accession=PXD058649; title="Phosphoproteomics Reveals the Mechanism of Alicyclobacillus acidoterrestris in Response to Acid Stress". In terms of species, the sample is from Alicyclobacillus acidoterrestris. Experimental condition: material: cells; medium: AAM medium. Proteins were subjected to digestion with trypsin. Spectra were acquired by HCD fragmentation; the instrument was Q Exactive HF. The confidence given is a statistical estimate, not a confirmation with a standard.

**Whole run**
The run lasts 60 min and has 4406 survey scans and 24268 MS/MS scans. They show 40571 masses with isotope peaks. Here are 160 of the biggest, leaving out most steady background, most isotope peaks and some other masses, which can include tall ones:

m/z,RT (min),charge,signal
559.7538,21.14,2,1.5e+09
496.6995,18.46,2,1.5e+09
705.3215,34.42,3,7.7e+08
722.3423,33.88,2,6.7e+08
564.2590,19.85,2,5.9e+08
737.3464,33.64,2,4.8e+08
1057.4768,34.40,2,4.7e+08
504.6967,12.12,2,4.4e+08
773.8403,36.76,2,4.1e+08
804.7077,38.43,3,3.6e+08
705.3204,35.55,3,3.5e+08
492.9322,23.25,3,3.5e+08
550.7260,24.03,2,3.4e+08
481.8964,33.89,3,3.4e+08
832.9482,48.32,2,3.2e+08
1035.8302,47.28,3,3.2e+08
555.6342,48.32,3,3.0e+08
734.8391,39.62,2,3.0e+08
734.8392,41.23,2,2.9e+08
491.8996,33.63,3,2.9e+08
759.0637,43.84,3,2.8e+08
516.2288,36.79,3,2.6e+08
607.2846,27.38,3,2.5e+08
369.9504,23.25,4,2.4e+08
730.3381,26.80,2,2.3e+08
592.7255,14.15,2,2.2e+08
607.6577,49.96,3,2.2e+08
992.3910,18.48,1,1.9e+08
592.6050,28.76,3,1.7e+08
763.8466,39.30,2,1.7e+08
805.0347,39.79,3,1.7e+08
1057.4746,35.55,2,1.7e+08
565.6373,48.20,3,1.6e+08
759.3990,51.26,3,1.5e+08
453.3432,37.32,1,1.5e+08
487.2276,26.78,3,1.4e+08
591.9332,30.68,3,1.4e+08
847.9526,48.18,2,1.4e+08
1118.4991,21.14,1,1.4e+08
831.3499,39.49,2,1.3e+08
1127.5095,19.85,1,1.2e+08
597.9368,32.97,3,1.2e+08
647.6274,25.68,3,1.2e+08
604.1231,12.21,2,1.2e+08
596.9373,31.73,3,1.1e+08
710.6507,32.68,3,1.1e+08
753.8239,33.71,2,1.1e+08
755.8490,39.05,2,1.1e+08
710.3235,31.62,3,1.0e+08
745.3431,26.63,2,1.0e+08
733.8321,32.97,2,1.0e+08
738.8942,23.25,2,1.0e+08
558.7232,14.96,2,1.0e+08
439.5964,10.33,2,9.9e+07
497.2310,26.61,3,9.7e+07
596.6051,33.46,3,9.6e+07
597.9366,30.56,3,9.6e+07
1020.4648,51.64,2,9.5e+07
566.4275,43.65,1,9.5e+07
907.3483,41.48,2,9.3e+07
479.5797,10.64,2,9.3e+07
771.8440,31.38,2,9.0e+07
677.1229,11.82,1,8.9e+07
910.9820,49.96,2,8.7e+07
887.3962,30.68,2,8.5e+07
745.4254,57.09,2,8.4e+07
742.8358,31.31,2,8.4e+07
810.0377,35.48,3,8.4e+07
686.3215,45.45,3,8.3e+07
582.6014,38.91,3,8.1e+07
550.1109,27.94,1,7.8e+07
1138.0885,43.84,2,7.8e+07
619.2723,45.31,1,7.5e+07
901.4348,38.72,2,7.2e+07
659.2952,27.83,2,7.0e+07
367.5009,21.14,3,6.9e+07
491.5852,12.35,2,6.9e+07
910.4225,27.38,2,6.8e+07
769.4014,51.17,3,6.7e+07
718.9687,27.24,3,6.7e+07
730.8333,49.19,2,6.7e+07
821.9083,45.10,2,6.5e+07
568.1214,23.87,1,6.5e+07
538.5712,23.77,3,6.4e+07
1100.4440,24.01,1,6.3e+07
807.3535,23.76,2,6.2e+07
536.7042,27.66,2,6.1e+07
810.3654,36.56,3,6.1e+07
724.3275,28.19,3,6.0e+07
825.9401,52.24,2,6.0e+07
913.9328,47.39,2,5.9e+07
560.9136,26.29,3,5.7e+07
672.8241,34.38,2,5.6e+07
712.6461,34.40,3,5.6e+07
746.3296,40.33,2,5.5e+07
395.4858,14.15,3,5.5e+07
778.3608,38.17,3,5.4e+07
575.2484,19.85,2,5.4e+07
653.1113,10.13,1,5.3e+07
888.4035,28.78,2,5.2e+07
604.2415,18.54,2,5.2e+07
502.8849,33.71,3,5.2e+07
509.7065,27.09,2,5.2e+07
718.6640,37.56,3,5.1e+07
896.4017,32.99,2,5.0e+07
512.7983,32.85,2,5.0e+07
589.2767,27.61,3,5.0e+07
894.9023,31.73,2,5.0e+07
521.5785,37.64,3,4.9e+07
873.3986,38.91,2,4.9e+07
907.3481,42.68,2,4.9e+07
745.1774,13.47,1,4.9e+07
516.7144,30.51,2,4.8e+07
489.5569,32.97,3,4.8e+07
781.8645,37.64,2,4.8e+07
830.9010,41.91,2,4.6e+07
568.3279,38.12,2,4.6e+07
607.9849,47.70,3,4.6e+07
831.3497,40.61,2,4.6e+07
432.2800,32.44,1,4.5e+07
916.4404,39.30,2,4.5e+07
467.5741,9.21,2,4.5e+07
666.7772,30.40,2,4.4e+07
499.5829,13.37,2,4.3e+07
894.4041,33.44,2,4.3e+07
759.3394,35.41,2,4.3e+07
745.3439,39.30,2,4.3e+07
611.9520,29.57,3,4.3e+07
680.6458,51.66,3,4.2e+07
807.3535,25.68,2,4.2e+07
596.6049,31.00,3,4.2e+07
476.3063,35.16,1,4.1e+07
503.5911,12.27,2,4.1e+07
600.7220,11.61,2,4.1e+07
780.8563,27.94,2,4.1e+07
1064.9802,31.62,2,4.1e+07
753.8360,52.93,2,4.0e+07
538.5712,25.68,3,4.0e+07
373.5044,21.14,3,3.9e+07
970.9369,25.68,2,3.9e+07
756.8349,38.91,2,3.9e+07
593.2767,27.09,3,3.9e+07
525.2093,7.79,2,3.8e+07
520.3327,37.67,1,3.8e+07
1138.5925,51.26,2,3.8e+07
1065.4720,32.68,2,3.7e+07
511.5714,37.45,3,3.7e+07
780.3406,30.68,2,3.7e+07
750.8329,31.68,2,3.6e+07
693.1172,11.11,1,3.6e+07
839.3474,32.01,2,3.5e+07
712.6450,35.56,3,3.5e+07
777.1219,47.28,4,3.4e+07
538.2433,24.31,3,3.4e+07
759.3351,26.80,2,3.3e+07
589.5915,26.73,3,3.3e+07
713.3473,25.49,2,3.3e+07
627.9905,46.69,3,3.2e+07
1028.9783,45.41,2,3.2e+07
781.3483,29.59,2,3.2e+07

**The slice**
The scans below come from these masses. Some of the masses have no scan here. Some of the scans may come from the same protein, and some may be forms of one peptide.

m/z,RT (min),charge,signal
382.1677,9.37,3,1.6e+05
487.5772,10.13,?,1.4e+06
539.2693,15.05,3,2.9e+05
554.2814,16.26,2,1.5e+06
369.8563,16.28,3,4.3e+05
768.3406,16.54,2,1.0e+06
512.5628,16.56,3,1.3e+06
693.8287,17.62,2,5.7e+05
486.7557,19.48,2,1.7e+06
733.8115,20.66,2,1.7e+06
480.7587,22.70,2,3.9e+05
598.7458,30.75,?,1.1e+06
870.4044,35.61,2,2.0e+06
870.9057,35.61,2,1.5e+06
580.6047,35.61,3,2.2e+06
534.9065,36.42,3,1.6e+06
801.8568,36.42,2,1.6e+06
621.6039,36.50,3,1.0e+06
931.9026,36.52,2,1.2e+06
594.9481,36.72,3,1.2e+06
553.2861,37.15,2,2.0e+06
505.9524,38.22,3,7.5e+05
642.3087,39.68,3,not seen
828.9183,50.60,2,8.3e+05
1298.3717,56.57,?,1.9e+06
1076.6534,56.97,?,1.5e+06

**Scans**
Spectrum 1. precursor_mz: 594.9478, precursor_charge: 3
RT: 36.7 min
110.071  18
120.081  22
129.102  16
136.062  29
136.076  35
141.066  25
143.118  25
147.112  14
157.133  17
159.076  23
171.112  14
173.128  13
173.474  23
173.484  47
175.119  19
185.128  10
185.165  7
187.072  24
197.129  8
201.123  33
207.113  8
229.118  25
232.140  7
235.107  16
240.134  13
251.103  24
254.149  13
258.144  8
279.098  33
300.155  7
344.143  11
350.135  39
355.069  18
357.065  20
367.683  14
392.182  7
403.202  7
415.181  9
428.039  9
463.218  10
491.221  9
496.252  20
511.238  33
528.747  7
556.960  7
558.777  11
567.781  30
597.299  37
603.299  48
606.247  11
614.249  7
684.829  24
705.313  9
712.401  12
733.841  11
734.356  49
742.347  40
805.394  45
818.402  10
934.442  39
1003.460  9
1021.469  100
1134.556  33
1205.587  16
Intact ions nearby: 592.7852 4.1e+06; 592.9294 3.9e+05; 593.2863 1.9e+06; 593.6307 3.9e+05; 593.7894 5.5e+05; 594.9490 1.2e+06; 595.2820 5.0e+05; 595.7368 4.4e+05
Potential peptides:
1. ADIDYALSEAHTTYGR 99%
Protein: Small ribosomal subunit protein uS3 (rpsC, T0BPA8)
Explained peaks:
175.119 → y1+
232.140 → y2+
496.252 → y4+
597.299 → y5+
734.356 → y6+
367.683 → y6++
805.394 → y7+
403.202 → y7++
934.442 → y8+
1021.469 → y9+
511.238 → y9++
1134.556 → y10+
567.781 → y10++
1205.587 → y11+
603.299 → y11++
684.829 → y12++
742.347 → y13++
187.072 → b2+
300.155 → b3+
415.181 → b4+
1003.460 → y9-H2O+
558.777 → y10-H2O++
159.076 → a2+
157.133 → int(AL-CO)
173.128 → int(LS-CO)
185.128 → int(AL)
201.123 → int(LS)
207.113 → int(YA-CO)
229.118 → int(DI)
235.107 → int(YA)
251.103 → int(DY-CO)
279.098 → int(DY)
344.143 → int(DID)
350.135 → int(DYA)
392.182 → int(IDY)
463.218 → int(IDYA)
110.071 → H immonium
136.076 → Y immonium

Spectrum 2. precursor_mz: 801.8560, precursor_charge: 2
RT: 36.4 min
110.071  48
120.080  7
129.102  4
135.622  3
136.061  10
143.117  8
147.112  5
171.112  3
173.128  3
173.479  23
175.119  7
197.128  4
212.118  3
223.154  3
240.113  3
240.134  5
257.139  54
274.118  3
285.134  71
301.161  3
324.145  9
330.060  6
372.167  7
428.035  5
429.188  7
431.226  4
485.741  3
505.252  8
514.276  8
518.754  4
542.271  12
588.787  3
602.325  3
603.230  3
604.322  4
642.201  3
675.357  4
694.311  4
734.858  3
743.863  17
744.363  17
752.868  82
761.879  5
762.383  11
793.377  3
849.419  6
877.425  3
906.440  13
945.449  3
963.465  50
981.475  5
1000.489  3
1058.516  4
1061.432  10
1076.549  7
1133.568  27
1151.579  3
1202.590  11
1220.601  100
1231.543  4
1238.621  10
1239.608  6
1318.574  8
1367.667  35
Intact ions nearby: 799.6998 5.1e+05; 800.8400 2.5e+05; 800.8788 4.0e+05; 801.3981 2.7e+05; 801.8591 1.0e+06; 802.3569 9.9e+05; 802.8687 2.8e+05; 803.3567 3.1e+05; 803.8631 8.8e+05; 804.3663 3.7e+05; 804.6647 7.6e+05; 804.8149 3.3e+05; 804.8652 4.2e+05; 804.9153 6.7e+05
Potential peptides:
1. HFSGIGGSSAVGFGS[+79.9663]R 99%
Protein: Vitamin B12-dependent ribonucleotide reductase (K1I37_13000, T0C962)
Explained peaks:
175.119 → y1+
603.230 → y5+
1061.432 → y11+
1231.543 → y13+
1318.574 → y14+
285.134 → b2+
372.167 → b3+
429.188 → b4+
542.271 → b5+
1000.489 → b11+
301.161 → y3-H3PO4+
505.252 → y5-H3PO4+
604.322 → y6-H3PO4+
675.357 → y7-H3PO4+
762.383 → y8-H3PO4+
849.419 → y9-H3PO4+
906.440 → y10-H3PO4+
963.465 → y11-H3PO4+
1076.549 → y12-H3PO4+
1133.568 → y13-H3PO4+
1220.601 → y14-H3PO4+
1367.667 → y15-H3PO4+
257.139 → a2+
514.276 → a5+
752.868 → p-H3PO4++
143.117 → int(GI-CO)
171.112 → int(GI)
110.071 → H immonium
120.080 → F immonium

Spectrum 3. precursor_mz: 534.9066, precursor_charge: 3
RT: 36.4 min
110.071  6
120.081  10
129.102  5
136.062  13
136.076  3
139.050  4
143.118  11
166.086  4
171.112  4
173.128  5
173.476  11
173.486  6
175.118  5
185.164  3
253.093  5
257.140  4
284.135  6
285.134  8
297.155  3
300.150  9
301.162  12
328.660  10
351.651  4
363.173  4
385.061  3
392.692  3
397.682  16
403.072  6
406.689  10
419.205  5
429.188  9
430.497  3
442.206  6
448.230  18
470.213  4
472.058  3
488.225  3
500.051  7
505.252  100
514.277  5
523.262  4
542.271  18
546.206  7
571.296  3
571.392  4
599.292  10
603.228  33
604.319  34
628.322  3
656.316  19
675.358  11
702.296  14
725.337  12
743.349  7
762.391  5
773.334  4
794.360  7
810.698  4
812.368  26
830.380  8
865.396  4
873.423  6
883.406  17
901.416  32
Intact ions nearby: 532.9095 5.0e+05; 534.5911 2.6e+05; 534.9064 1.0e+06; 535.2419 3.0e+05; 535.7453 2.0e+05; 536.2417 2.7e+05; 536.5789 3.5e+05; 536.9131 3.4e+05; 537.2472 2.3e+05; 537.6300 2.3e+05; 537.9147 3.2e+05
Same neutral mass as scan 2, at another charge and at about the same time. Shared peaks include scan 2's b2+, b4+, b5+, y1+ and y5+.
Potential peptides:
1. HFSGIGGSSAVGFGS[+79.9663]R 99%
Protein: Vitamin B12-dependent ribonucleotide reductase (K1I37_13000, T0C962)
Explained peaks:
175.118 → y1+
546.206 → y4+
603.228 → y5+
702.296 → y6+
351.651 → y6++
773.334 → y7+
285.134 → b2+
429.188 → b4+
542.271 → b5+
599.292 → b6+
300.150 → b6++
656.316 → b7+
328.660 → b7++
743.349 → b8+
830.380 → b9+
901.416 → b10+
301.162 → y3-H3PO4+
448.230 → y4-H3PO4+
505.252 → y5-H3PO4+
604.319 → y6-H3PO4+
675.358 → y7-H3PO4+
762.391 → y8-H3PO4+
725.337 → b8-H2O+
363.173 → b8-H2O++
812.368 → b9-H2O+
406.689 → b9-H2O++
883.406 → b10-H2O+
442.206 → b10-H2O++
257.140 → a2+
514.277 → a5+
571.296 → a6+
628.322 → a7+
873.423 → a10+
143.118 → int(GI-CO)
171.112 → int(GI)
110.071 → H immonium
120.081 → F immonium

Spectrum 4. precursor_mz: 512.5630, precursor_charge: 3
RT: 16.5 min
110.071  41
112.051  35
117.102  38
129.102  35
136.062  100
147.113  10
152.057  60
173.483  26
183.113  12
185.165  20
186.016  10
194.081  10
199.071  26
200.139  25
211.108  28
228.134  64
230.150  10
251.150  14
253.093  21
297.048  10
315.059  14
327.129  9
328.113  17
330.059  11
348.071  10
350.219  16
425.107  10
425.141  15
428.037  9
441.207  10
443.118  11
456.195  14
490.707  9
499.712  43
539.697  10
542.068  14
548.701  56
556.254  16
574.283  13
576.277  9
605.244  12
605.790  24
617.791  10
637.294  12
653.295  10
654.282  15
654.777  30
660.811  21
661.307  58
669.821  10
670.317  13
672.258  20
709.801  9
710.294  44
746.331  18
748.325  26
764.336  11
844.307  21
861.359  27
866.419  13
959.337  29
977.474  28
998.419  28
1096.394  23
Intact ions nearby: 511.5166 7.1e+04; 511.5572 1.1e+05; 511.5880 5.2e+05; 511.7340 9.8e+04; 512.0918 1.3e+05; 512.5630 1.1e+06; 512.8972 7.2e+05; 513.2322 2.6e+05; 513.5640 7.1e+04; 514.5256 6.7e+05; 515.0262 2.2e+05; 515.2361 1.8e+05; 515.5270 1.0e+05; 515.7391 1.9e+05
Potential peptides:
1. VQVIHDGDTKQES[+79.9663] 99%
Protein: YwbE family protein (K1I37_20005, T0BRP7)
Explained peaks:
186.016 → y1+
315.059 → y2+
443.118 → y3+
672.258 → y5+
844.307 → y7+
959.337 → y8+
1096.394 → y9+
548.701 → y9++
605.244 → y10++
654.777 → y11++
228.134 → b2+
297.048 → y2-H2O+
425.107 → y3-H2O+
574.283 → y5-H3PO4+
746.331 → y7-H3PO4+
861.359 → y8-H3PO4+
998.419 → y9-H3PO4+
499.712 → y9-H3PO4++
539.697 → y9-H2O++
556.254 → y10-H3PO4++
605.790 → y11-H3PO4++
669.821 → y12-H3PO4++
709.801 → y12-H2O++
710.294 → y12-NH3++
211.108 → b2-NH3+
200.139 → a2+
230.150 → int(TK)
251.150 → int(IH)
253.093 → int(HD)
350.219 → int(VIH)
425.141 → int(HDGD)
110.071 → H immonium
670.317 → y12-H3PO4++ 13C

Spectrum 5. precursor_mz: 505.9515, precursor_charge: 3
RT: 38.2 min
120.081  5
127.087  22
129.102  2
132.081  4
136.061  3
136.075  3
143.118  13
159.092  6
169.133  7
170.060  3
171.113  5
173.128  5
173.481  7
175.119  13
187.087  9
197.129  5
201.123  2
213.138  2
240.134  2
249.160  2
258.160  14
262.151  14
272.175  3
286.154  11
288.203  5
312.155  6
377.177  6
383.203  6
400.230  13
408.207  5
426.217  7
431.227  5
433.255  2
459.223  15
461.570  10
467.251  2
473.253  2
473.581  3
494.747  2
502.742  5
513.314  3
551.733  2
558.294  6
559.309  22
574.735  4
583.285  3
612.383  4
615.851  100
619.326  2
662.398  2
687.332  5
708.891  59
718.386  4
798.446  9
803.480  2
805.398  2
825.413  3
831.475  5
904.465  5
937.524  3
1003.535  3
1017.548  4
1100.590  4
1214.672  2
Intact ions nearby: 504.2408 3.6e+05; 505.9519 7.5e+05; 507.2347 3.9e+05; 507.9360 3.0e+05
Potential peptides:
1. VWIYRGEVLPQR 99%
Protein: Small ribosomal subunit protein uS3 (rpsC, T0BPA8)
Explained peaks:
175.119 → y1+
400.230 → y3+
513.314 → y4+
612.383 → y5+
798.446 → y7+
559.309 → y9++
615.851 → y10++
708.891 → y11++
286.154 → b2+
904.465 → b7+
1003.535 → b8+
383.203 → y3-NH3+
937.524 → y8-NH3+
1100.590 → y9-NH3+
258.160 → a2+
433.255 → int(IYR)
136.075 → Y immonium
159.092 → W immonium

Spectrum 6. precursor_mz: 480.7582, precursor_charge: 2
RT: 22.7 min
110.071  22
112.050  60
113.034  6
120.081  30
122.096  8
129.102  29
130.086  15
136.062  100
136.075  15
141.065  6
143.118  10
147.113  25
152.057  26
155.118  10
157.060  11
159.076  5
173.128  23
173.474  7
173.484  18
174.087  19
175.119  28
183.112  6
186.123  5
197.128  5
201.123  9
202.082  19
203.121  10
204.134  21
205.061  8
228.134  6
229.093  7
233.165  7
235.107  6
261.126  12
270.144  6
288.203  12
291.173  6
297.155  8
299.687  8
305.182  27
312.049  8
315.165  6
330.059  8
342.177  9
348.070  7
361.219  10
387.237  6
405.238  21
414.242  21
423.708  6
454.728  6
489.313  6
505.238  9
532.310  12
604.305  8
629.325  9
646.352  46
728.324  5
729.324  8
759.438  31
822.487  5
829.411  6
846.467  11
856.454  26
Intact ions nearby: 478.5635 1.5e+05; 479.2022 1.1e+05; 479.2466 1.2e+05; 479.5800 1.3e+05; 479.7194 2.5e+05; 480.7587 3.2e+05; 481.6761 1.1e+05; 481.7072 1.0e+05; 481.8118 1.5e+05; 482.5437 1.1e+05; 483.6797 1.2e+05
Potential peptides:
1. NSLNNLTGK 99%
Protein: Small ribosomal subunit protein uS3 (rpsC, T0BPA8)
Explained peaks:
147.113 → y1+
204.134 → y2+
305.182 → y3+
532.310 → y5+
646.352 → y6+
759.438 → y7+
846.467 → y8+
202.082 → b2+
315.165 → b3+
129.102 → y1-H2O+
130.086 → y1-NH3+
186.123 → y2-H2O+
201.123 → y4-NH3++
629.325 → y6-NH3+
297.155 → b3-H2O+
174.087 → a2+
342.177 → int(LNN)

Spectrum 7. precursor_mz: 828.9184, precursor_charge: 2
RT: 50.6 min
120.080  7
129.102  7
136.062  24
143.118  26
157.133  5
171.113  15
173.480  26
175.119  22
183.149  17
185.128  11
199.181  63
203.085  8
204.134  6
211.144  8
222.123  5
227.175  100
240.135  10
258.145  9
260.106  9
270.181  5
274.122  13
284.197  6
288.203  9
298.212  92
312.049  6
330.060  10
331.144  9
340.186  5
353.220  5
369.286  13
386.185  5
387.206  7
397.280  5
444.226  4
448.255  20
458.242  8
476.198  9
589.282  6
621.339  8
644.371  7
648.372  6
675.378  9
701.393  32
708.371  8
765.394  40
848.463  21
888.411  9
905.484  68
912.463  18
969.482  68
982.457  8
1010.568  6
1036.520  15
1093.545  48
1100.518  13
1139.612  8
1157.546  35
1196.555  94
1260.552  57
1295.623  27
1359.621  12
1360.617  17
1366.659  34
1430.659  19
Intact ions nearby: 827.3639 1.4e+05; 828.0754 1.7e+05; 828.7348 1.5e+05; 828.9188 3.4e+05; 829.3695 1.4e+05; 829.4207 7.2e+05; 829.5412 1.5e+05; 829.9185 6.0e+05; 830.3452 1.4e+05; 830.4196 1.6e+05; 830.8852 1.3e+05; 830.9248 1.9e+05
Potential peptides:
1. ILAVCGMGFGSSM[+15.9949]VLR 99%
Protein: PTS sugar transporter subunit IIB (K1I37_03270, T0CWA5)
Explained peaks:
175.119 → y1+
288.203 → y2+
621.339 → y5+
708.371 → y6+
765.394 → y7+
912.463 → y8+
969.482 → y9+
1100.518 → y10+
1157.546 → y11+
1260.552 → y12+
1359.621 → y13+
1430.659 → y14+
227.175 → b2+
298.212 → b3+
397.280 → b4+
644.371 → y6-CH4SO+
701.393 → y7-CH4SO+
848.463 → y8-CH4SO+
905.484 → y9-CH4SO+
1036.520 → y10-CH4SO+
1093.545 → y11-CH4SO+
1196.555 → y12-CH4SO+
1295.623 → y13-CH4SO+
1366.659 → y14-CH4SO+
199.181 → a2+
369.286 → a4+
143.118 → int(AV-CO)
157.133 → int(LA-CO)
171.113 → int(AV)
185.128 → int(LA)
203.085 → int(VC)
260.106 → int(VCG)
274.122 → int(AVC)
284.197 → int(LAV)
331.144 → int(AVCG)
387.206 → int(LAVC)
120.080 → F immonium
1360.617 → y13+ 13C

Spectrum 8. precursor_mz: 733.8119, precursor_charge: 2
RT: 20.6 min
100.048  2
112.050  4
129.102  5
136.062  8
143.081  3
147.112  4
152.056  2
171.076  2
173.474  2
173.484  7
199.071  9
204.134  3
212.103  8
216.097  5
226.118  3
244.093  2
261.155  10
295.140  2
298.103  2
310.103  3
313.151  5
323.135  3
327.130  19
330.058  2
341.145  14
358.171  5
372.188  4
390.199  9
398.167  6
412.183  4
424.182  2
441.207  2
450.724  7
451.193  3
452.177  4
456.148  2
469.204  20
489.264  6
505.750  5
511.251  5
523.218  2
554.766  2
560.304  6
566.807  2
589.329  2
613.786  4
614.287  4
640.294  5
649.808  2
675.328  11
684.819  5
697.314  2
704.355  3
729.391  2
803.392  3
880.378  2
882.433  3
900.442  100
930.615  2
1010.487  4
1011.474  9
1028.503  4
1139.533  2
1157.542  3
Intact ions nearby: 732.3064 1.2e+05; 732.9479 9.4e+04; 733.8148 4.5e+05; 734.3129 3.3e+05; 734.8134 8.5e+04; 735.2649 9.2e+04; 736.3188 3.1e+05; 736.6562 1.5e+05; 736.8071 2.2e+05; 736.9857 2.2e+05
Potential peptides:
1. AAS[+79.9663]EQPQDAVEGGK 99%
Protein: Small ribosomal subunit protein uS3 (rpsC, T0BPA8)
Explained peaks:
147.112 → y1+
204.134 → y2+
261.155 → y3+
390.199 → y4+
489.264 → y5+
560.304 → y6+
675.328 → y7+
803.392 → y8+
900.442 → y9+
450.724 → y9++
1028.503 → y10+
1157.542 → y11+
143.081 → b2+
129.102 → y1-H2O+
372.188 → y4-H2O+
882.433 → y9-H2O+
1010.487 → y10-H2O+
1011.474 → y10-NH3+
505.750 → y10-H2O++
1139.533 → y11-H2O+
613.786 → y12-H3PO4++
212.103 → b3-H3PO4+
341.145 → b4-H3PO4+
469.204 → b5-H3PO4+
880.378 → b9-H3PO4+
684.819 → p-H3PO4++
216.097 → int(QD-CO)
226.118 → int(QP)
244.093 → int(QD)
412.183 → int(PQDA)
511.251 → int(PQDAV)
640.294 → int(PQDAVE)
614.287 → y12-H3PO4++ 13C

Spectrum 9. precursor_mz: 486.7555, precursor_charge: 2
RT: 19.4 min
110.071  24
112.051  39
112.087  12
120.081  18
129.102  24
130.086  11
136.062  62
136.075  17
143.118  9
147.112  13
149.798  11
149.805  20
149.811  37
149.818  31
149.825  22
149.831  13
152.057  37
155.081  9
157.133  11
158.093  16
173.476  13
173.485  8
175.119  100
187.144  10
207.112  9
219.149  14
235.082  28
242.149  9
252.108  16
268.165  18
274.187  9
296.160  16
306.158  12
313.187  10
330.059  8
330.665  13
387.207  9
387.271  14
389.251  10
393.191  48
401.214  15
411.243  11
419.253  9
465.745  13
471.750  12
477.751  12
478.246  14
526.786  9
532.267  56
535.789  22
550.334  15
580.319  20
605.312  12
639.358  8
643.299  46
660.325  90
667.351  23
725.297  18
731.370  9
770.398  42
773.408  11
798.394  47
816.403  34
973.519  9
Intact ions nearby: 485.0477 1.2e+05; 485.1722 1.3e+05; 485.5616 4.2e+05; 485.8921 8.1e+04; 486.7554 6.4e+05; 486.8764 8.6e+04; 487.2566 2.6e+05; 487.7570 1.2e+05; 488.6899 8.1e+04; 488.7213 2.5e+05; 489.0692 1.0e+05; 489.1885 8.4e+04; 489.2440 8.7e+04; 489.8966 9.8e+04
Potential peptides:
1. [-17.0265]-QAIQRSMR 45%
Protein: Small ribosomal subunit protein uS3 (rpsC, T0BPA8), if the peptide is right
Explained peaks:
175.119 → y1+
306.158 → y2+
393.191 → y3+
296.160 → b3+
580.319 → b5+
667.351 → b6+
798.394 → b7+
158.093 → y1-NH3+
532.267 → y4-NH3+
660.325 → y5-NH3+
330.665 → y5-NH3++
773.408 → y6-NH3+
387.207 → y6-NH3++
155.081 → a2+
268.165 → a3+
639.358 → a6+
770.398 → a7+
477.751 → p-H2O++
478.246 → p-NH3++
313.187 → int(AIQ)
112.087 → R-NH3 immonium

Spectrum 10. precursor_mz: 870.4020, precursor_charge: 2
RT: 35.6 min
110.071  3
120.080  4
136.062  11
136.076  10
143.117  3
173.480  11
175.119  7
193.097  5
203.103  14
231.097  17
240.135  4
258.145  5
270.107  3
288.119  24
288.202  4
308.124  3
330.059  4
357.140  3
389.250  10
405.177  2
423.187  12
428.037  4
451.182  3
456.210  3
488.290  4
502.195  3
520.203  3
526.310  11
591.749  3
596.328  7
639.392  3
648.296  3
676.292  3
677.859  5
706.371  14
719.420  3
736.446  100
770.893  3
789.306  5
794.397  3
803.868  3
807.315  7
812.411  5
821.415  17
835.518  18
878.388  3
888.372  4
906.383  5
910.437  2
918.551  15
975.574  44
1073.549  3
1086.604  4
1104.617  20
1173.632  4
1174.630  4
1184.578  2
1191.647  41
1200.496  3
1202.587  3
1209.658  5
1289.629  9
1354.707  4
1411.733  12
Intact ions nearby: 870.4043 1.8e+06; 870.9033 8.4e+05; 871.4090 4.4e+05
Potential peptides:
1. TEGYSEGT[+79.9663]VPLHTLR 99%
Protein: Small ribosomal subunit protein uS3 (rpsC, T0BPA8)
Explained peaks:
175.119 → y1+
288.202 → y2+
389.250 → y3+
526.310 → y4+
639.392 → y5+
736.446 → y6+
835.518 → y7+
1073.549 → y9+
1202.587 → y10+
1289.629 → y11+
231.097 → b2+
288.119 → b3+
451.182 → b4+
719.420 → y6-NH3+
918.551 → y8-H3PO4+
975.574 → y9-H3PO4+
488.290 → y9-H3PO4++
1104.617 → y10-H3PO4+
1184.578 → y10-H2O+
1191.647 → y11-H3PO4+
596.328 → y11-H3PO4++
1354.707 → y12-H3PO4+
677.859 → y12-H3PO4++
1411.733 → y13-H3PO4+
706.371 → y13-H3PO4++
770.893 → y14-H3PO4++
270.107 → b3-H2O+
520.203 → b5-H2O+
807.315 → b8-H3PO4+
906.383 → b9-H3PO4+
203.103 → a2+
423.187 → a4+
821.415 → p-H3PO4++
308.124 → int(GYS)
110.071 → H immonium
136.076 → Y immonium

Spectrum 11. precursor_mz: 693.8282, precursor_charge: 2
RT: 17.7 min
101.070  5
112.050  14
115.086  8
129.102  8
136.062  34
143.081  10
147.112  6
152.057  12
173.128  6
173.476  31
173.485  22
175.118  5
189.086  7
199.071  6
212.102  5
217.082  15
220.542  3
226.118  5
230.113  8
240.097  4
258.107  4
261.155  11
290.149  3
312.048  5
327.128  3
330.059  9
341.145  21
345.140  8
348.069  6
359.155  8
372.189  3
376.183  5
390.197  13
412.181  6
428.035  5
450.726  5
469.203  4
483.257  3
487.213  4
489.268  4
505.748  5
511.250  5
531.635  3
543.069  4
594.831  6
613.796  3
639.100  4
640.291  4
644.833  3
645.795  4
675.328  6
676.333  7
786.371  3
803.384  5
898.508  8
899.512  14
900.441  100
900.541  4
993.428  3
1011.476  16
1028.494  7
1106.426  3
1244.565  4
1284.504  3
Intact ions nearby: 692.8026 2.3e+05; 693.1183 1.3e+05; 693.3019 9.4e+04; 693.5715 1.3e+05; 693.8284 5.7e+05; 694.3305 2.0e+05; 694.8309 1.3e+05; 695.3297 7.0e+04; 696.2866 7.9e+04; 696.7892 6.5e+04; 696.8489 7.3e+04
Against scan 8, the neutral mass is about 79.97 Da lighter. Recurring here: that scan's y3+, y4+, y5+, y7+, y8+, y9+, y9++ and y10+.
Potential peptides:
1. AASEQPQDAVEGGK 99%
Protein: Small ribosomal subunit protein uS3 (rpsC, T0BPA8)
Explained peaks:
147.112 → y1+
261.155 → y3+
390.197 → y4+
489.268 → y5+
675.328 → y7+
803.384 → y8+
900.441 → y9+
450.726 → y9++
1028.494 → y10+
1244.565 → y12+
143.081 → b2+
230.113 → b3+
359.155 → b4+
487.213 → b5+
129.102 → y1-H2O+
372.189 → y4-H2O+
1011.476 → y10-NH3+
505.748 → y10-H2O++
212.102 → b3-H2O+
341.145 → b4-H2O+
469.203 → b5-H2O+
115.086 → a2+
189.086 → int(SE-CO)
199.071 → int(SE-H2O)
217.082 → int(SE)
226.118 → int(QP)
240.097 → int(EQ-H2O)
258.107 → int(EQ)
327.128 → int(SEQ-H2O)
345.140 → int(SEQ)
412.181 → int(PQDA)
511.250 → int(PQDAV)
640.291 → int(PQDAVE)
101.070 → Q immonium

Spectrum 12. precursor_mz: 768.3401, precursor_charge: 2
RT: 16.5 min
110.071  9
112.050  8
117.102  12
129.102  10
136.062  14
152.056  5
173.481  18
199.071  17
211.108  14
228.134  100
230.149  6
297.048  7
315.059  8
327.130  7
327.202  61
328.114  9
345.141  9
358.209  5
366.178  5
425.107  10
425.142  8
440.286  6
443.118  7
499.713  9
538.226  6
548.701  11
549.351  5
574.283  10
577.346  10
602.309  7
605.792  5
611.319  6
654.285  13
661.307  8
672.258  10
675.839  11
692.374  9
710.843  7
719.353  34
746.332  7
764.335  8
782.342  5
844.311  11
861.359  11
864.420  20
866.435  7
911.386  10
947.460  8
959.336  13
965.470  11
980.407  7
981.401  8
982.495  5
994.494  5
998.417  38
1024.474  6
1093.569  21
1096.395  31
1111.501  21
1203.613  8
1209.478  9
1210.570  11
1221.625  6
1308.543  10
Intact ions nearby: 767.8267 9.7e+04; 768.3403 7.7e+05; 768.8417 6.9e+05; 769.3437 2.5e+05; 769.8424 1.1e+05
Same neutral mass as scan 4, in a different charge state and at about the same time. Recurring here: that scan's b2+, y2+, y3+, y5+, y7+, y8+, y9+ and y9++.
Potential peptides:
1. VQVIHDGDTKQES[+79.9663] 99%
Protein: YwbE family protein (K1I37_20005, T0BRP7)
Explained peaks:
315.059 → y2+
443.118 → y3+
672.258 → y5+
844.311 → y7+
959.336 → y8+
1096.395 → y9+
548.701 → y9++
1209.478 → y10+
1308.543 → y11+
228.134 → b2+
327.202 → b3+
440.286 → b4+
577.346 → b5+
692.374 → b6+
864.420 → b8+
965.470 → b9+
1093.569 → b10+
1221.625 → b11+
611.319 → b11++
675.839 → b12++
297.048 → y2-H2O+
345.141 → y3-H3PO4+
425.107 → y3-H2O+
574.283 → y5-H3PO4+
746.332 → y7-H3PO4+
861.359 → y8-H3PO4+
998.417 → y9-H3PO4+
499.713 → y9-H3PO4++
1111.501 → y10-H3PO4+
1210.570 → y11-H3PO4+
605.792 → y11-H3PO4++
211.108 → b2-NH3+
947.460 → b9-H2O+
1203.613 → b11-H2O+
602.309 → b11-H2O++
549.351 → a5+
719.353 → p-H3PO4++
230.149 → int(TK)
358.209 → int(TKQ)
366.178 → int(IHD)
425.142 → int(HDGD)
110.071 → H immonium

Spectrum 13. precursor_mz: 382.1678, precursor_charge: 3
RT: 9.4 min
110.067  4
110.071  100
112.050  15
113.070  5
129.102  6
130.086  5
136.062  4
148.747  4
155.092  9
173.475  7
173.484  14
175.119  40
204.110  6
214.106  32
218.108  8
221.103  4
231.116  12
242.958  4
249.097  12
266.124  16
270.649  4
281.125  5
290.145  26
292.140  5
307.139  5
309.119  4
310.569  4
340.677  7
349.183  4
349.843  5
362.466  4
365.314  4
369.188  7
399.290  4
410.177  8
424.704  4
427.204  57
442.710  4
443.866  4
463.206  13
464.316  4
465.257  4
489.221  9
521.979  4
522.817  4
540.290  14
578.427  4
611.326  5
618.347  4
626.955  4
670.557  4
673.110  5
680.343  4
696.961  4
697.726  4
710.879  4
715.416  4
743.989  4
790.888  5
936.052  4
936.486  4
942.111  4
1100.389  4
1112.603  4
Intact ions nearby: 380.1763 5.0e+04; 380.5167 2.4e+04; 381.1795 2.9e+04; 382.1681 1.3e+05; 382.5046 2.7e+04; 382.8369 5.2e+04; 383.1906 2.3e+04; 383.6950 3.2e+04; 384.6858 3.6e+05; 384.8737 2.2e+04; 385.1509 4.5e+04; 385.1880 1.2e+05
Potential peptides:
1. HQTS[+79.9663]ALHDR 85%
2. HQT[+79.9663]SALHDR 15%
Same sequence; the site is what is uncertain.
Protein: Exodeoxyribonuclease 7 large subunit (xseA, T0DHB0)
Explained peaks (best match):
175.119 → y1+
290.145 → y2+
427.204 → y3+
214.106 → y3++
540.290 → y4+
270.649 → y4++
611.326 → y5+
266.124 → b2+
410.177 → y3-NH3+
680.343 → y6-H3PO4+
340.677 → y6-H3PO4++
249.097 → b2-NH3+
110.071 → H immonium

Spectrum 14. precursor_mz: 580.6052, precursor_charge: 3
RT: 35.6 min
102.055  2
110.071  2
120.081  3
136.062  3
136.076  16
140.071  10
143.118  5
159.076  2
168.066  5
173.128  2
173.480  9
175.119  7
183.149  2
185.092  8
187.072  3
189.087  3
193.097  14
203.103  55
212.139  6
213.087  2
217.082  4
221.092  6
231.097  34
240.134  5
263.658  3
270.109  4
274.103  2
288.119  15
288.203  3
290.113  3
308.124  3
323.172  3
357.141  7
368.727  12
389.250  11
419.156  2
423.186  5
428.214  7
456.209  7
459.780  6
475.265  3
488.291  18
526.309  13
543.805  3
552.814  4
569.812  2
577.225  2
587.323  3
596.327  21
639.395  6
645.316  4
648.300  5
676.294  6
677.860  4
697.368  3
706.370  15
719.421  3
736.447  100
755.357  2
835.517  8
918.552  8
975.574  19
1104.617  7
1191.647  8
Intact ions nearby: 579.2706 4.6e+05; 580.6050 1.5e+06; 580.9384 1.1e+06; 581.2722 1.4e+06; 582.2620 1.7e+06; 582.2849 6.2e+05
Same neutral mass as scan 10, at another charge and at about the same time. Shared peaks include scan 10's b3+, y1+, y2+, y3+, y4+, y5+, y6+ and y7+.
Potential peptides:
1. TEGYSEGT[+79.9663]VPLHTLR 99%
Protein: Small ribosomal subunit protein uS3 (rpsC, T0BPA8)
Explained peaks:
175.119 → y1+
288.203 → y2+
389.250 → y3+
526.309 → y4+
263.658 → y4++
639.395 → y5+
736.447 → y6+
368.727 → y6++
835.517 → y7+
645.316 → y11++
755.357 → y13++
231.097 → b2+
288.119 → b3+
719.421 → y6-NH3+
918.552 → y8-H3PO4+
459.780 → y8-H3PO4++
975.574 → y9-H3PO4+
488.291 → y9-H3PO4++
1104.617 → y10-H3PO4+
552.814 → y10-H3PO4++
1191.647 → y11-H3PO4+
596.327 → y11-H3PO4++
677.860 → y12-H3PO4++
706.370 → y13-H3PO4++
213.087 → b2-H2O+
270.109 → b3-H2O+
203.103 → a2+
159.076 → int(EG-CO)
187.072 → int(EG)
189.087 → int(SE-CO)
193.097 → int(GY-CO)
217.082 → int(SE)
221.092 → int(GY)
274.103 → int(SEG)
290.113 → int(GYS-H2O)
308.124 → int(GYS)
102.055 → E immonium
110.071 → H immonium
136.076 → Y immonium

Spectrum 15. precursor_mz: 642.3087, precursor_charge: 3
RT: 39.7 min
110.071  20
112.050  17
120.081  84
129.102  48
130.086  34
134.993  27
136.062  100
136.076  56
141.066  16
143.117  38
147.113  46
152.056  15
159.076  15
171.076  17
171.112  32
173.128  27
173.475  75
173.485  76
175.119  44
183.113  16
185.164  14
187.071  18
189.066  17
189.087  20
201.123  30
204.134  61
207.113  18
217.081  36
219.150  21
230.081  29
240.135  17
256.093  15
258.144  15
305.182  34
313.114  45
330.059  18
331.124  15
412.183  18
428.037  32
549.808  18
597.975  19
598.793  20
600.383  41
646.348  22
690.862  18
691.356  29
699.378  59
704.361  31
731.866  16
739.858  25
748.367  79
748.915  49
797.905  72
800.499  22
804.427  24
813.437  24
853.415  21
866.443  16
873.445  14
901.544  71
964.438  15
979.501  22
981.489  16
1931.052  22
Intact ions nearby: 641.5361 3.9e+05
Relative to scan 6, the neutral mass is about 964.40 Da heavier. Shared peaks include scan 6's y1+, y2+, y3+ and y6+.
Potential peptides:
1. GGSEVDALRNS[+79.9663]LNNLTGK 99%
Protein: Small ribosomal subunit protein uS3 (rpsC, T0BPA8)
Explained peaks:
147.113 → y1+
204.134 → y2+
305.182 → y3+
646.348 → y6+
598.793 → y10++
748.367 → y13++
797.905 → y14++
331.124 → b4+
129.102 → y1-H2O+
130.086 → y1-NH3+
201.123 → y4-NH3++
258.144 → y5-NH3++
549.808 → y10-H3PO4++
699.378 → y13-H3PO4++
739.858 → y13-NH3++
748.915 → y14-H3PO4++
813.437 → y15-H3PO4++
853.415 → y15-H2O++
313.114 → b4-H2O+
412.183 → b5-H2O+

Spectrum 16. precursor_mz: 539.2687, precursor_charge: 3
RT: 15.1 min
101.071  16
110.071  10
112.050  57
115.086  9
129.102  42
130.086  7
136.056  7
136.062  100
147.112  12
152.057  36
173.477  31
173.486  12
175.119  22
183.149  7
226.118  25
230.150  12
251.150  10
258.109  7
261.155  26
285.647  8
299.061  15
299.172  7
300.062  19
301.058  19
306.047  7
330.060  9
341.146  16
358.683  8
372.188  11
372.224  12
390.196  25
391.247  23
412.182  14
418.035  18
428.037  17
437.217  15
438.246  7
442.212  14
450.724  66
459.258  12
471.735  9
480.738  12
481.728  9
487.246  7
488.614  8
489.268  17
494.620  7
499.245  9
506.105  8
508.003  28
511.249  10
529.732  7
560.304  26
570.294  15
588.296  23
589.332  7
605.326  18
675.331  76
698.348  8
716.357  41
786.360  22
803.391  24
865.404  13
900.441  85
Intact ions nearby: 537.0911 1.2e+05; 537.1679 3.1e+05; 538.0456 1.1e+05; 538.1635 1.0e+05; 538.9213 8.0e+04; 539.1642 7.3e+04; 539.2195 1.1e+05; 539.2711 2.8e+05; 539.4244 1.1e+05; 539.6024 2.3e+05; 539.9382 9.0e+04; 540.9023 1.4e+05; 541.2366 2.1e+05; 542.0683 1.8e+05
Relative to scan 11, this peptide measures about 229.14 Da heavier. Shared peaks include scan 11's y1+, y3+, y4+, y5+, y7+, y8+, y9+ and y9++. Moved by the same mass: scan 11's b2+ to 372.224 (b4+ here), b3+ to 459.258 (b5+ here), b4+ to 588.296 (b6+ here), b5+ to 716.357 (b7+ here).
Potential peptides:
1. TKAASEQPQDAVEGGK 99%
Protein: Small ribosomal subunit protein uS3 (rpsC, T0BPA8)
Explained peaks:
147.112 → y1+
261.155 → y3+
390.196 → y4+
489.268 → y5+
560.304 → y6+
675.331 → y7+
803.391 → y8+
900.441 → y9+
450.724 → y9++
230.150 → b2+
372.224 → b4+
459.258 → b5+
588.296 → b6+
716.357 → b7+
358.683 → b7++
129.102 → y1-H2O+
130.086 → y1-NH3+
372.188 → y4-H2O+
786.360 → y8-NH3+
442.212 → y9-NH3++
285.647 → b6-H2O++
698.348 → b7-H2O+
226.118 → int(QP)
258.109 → int(EQ)
341.146 → int(PQD)
412.182 → int(PQDA)
511.249 → int(PQDAV)
101.071 → Q immonium

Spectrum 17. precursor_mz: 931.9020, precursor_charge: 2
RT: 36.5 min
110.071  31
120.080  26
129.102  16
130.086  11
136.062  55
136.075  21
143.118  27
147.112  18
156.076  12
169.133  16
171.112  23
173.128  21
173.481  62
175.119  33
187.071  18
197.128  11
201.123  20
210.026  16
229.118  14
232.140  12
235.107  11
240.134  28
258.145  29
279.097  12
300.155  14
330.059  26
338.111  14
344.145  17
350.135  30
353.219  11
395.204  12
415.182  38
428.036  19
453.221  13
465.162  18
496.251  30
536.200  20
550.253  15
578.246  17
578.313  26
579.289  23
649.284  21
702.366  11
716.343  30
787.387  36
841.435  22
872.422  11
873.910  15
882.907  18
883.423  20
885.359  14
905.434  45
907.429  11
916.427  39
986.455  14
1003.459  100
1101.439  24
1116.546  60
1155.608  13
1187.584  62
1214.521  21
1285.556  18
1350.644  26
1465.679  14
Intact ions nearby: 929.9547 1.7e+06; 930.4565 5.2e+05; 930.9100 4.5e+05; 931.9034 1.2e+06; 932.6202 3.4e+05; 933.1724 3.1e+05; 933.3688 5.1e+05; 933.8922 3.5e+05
Compared with scan 1, this peptide measures about 79.97 Da heavier. The peaks in common include that scan's b2+, b3+, b4+, y1+, y2+ and y4+. Shifted by that mass: scan 1's y7+ to 885.359, y9+ to 1101.439, y10+ to 1214.521, y11+ to 1285.556.
Potential peptides:
1. ADIDYALSEAHT[+79.9663]TYGR 95%
Protein: Small ribosomal subunit protein uS3 (rpsC, T0BPA8)
Explained peaks:
175.119 → y1+
232.140 → y2+
395.204 → y3+
496.251 → y4+
885.359 → y7+
1101.439 → y9+
1214.521 → y10+
1285.556 → y11+
187.071 → b2+
300.155 → b3+
415.182 → b4+
578.246 → b5+
649.284 → b6+
579.289 → y5-H3PO4+
716.343 → y6-H3PO4+
787.387 → y7-H3PO4+
916.427 → y8-H3PO4+
1003.459 → y9-H3PO4+
1116.546 → y10-H3PO4+
1187.584 → y11-H3PO4+
1350.644 → y12-H3PO4+
1465.679 → y13-H3PO4+
550.253 → a5+
882.907 → p-H3PO4++
173.128 → int(LS-CO)
201.123 → int(LS)
229.118 → int(DI)
235.107 → int(YA)
279.097 → int(DY)
344.145 → int(DID)
350.135 → int(DYA)
110.071 → H immonium
136.075 → Y immonium

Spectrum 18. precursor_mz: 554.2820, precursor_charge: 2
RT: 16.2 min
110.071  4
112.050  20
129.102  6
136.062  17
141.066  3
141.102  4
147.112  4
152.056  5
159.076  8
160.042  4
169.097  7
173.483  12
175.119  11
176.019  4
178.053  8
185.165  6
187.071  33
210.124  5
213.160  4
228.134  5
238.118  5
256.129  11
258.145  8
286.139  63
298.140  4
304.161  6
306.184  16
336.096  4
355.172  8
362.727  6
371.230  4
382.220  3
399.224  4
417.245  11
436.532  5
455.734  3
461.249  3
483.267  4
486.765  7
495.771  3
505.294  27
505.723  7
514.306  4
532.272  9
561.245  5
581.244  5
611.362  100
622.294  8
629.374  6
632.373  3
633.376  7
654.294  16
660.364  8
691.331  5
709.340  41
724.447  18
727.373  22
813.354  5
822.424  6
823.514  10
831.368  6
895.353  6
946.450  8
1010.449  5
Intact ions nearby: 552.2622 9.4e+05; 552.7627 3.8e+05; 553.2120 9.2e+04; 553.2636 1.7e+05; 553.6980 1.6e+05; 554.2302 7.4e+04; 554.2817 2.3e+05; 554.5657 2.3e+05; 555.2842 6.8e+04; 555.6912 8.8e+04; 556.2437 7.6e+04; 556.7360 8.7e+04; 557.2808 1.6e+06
Potential peptides:
1. GEVLPQRT[+79.9663]K 99%
Protein: Small ribosomal subunit protein uS3 (rpsC, T0BPA8)
Explained peaks:
147.112 → y1+
709.340 → y5+
355.172 → y5++
822.424 → y6+
461.249 → y7++
187.071 → b2+
286.139 → b3+
399.224 → b4+
129.102 → y1-H2O+
514.306 → y4-H3PO4+
611.362 → y5-H3PO4+
691.331 → y5-H2O+
306.184 → y5-H3PO4++
724.447 → y6-H3PO4+
362.727 → y6-H3PO4++
823.514 → y7-H3PO4+
159.076 → a2+
258.145 → a3+
371.230 → a4+
505.294 → p-H3PO4++
185.165 → int(VL-CO)
213.160 → int(VL)
382.220 → int(PQR)

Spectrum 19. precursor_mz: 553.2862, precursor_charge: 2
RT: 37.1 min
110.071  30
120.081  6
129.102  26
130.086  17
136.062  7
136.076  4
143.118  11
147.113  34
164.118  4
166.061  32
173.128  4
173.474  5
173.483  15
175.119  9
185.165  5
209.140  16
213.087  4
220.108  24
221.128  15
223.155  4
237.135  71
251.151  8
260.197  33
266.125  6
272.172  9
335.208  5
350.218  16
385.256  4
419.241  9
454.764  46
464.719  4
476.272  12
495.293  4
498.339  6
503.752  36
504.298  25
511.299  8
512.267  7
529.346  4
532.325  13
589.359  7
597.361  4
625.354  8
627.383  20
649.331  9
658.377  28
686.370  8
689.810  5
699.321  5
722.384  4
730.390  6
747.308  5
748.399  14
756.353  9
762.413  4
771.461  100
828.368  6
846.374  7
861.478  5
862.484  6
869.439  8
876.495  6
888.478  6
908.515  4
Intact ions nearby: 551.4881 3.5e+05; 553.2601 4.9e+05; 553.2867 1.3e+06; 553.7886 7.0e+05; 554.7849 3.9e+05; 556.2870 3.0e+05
Potential peptides:
1. VHIS[+79.9663]ISEIK 99%
Protein: Small ribosomal subunit protein uS3 (rpsC, T0BPA8)
Explained peaks:
147.113 → y1+
260.197 → y2+
476.272 → y4+
589.359 → y5+
756.353 → y6+
869.439 → y7+
503.752 → y8++
237.135 → b2+
350.218 → b3+
846.374 → b7+
129.102 → y1-H2O+
130.086 → y1-NH3+
658.377 → y6-H3PO4+
771.461 → y7-H3PO4+
908.515 → y8-H3PO4+
454.764 → y8-H3PO4++
419.241 → b4-H3PO4+
532.325 → b5-H3PO4+
699.321 → b6-H2O+
748.399 → b7-H3PO4+
828.368 → b7-H2O+
861.478 → b8-H3PO4+
209.140 → a2+
504.298 → p-H3PO4++
223.155 → int(HI-CO)
251.151 → int(HI)
110.071 → H immonium

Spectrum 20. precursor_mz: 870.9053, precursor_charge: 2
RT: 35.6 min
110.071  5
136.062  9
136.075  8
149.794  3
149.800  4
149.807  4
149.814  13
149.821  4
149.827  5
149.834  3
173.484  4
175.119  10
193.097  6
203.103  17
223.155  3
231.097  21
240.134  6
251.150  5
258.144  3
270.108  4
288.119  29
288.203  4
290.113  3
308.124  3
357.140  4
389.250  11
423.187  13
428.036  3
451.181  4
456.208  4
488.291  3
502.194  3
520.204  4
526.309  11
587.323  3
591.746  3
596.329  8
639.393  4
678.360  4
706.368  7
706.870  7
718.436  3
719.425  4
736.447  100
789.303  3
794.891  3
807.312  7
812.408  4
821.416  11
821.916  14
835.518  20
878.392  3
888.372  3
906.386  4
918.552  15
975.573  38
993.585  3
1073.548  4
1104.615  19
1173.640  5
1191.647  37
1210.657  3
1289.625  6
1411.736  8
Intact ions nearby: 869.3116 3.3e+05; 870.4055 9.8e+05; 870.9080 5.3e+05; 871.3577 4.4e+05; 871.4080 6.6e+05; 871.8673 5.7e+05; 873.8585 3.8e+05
Potential peptides:
1. TEGYSEGT[+79.9663]VPLHTLR picked at isotope +1 99%
Protein: Small ribosomal subunit protein uS3 (rpsC, T0BPA8)
Explained peaks:
175.119 → y1+
288.203 → y2+
389.250 → y3+
526.309 → y4+
639.393 → y5+
736.447 → y6+
835.518 → y7+
1073.548 → y9+
1289.625 → y11+
231.097 → b2+
288.119 → b3+
451.181 → b4+
718.436 → y6-H2O+
719.425 → y6-NH3+
918.552 → y8-H3PO4+
975.573 → y9-H3PO4+
488.291 → y9-H3PO4++
1104.615 → y10-H3PO4+
1191.647 → y11-H3PO4+
596.329 → y11-H3PO4++
1411.736 → y13-H3PO4+
706.368 → y13-H3PO4++
270.108 → b3-H2O+
520.204 → b5-H2O+
807.312 → b8-H3PO4+
906.386 → b9-H3PO4+
203.103 → a2+
423.187 → a4+
821.416 → p-H3PO4++
223.155 → int(LH-CO)
251.150 → int(LH)
290.113 → int(GYS-H2O)
308.124 → int(GYS)
110.071 → H immonium
136.075 → Y immonium
706.870 → y13-H3PO4++ 13C
821.916 → p-H3PO4++ 13C

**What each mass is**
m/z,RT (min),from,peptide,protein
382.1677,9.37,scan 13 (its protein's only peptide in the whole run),HQTS[+79.9663]ALHDR (site uncertain),xseA (rests on one peptide)
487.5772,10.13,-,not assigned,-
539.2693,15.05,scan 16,TKAASEQPQDAVEGGK,rpsC
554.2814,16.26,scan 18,GEVLPQRT[+79.9663]K,rpsC
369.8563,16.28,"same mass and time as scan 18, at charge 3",GEVLPQRT[+79.9663]K,rpsC
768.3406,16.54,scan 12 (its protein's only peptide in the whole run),VQVIHDGDTKQES[+79.9663],YwbE family protein (T0BRP7) (rests on one peptide)
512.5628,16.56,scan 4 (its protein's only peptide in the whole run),VQVIHDGDTKQES[+79.9663],YwbE family protein (T0BRP7) (rests on one peptide)
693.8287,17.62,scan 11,AASEQPQDAVEGGK,rpsC
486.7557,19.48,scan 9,[-17.0265]-QAIQRSMR (only a guess),"rpsC, if the peptide is right"
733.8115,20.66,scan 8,AAS[+79.9663]EQPQDAVEGGK,rpsC
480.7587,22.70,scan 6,NSLNNLTGK,rpsC
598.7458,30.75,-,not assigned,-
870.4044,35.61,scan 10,TEGYSEGT[+79.9663]VPLHTLR,rpsC
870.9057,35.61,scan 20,TEGYSEGT[+79.9663]VPLHTLR picked at isotope +1,rpsC
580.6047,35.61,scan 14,TEGYSEGT[+79.9663]VPLHTLR,rpsC
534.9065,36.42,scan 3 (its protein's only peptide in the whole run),HFSGIGGSSAVGFGS[+79.9663]R,Vitamin B12-dependent ribonucleotide reductase (T0C962) (rests on one peptide)
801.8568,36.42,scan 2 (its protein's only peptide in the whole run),HFSGIGGSSAVGFGS[+79.9663]R,Vitamin B12-dependent ribonucleotide reductase (T0C962) (rests on one peptide)
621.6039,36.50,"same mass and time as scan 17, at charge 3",ADIDYALSEAHT[+79.9663]TYGR,rpsC
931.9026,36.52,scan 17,ADIDYALSEAHT[+79.9663]TYGR,rpsC
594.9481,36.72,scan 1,ADIDYALSEAHTTYGR,rpsC
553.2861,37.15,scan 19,VHIS[+79.9663]ISEIK,rpsC
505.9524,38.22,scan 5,VWIYRGEVLPQR,rpsC
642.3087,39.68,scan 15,GGSEVDALRNS[+79.9663]LNNLTGK,rpsC
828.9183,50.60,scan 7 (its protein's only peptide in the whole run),ILAVCGMGFGSSM[+15.9949]VLR,PTS sugar transporter subunit IIB (T0CWA5) (rests on one peptide)
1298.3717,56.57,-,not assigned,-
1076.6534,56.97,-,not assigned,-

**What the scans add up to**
- Scans 1, 5, 6, 8, 10, 11, 14, 15, 16, 17, 18, 19 and 20: 9 peptides of Small ribosomal subunit protein uS3 (rpsC, T0BPA8). These scans cover residues 80-97, 99-107, 165-195 and 200-227 of its 227 residues. Scan 9 may belong here too.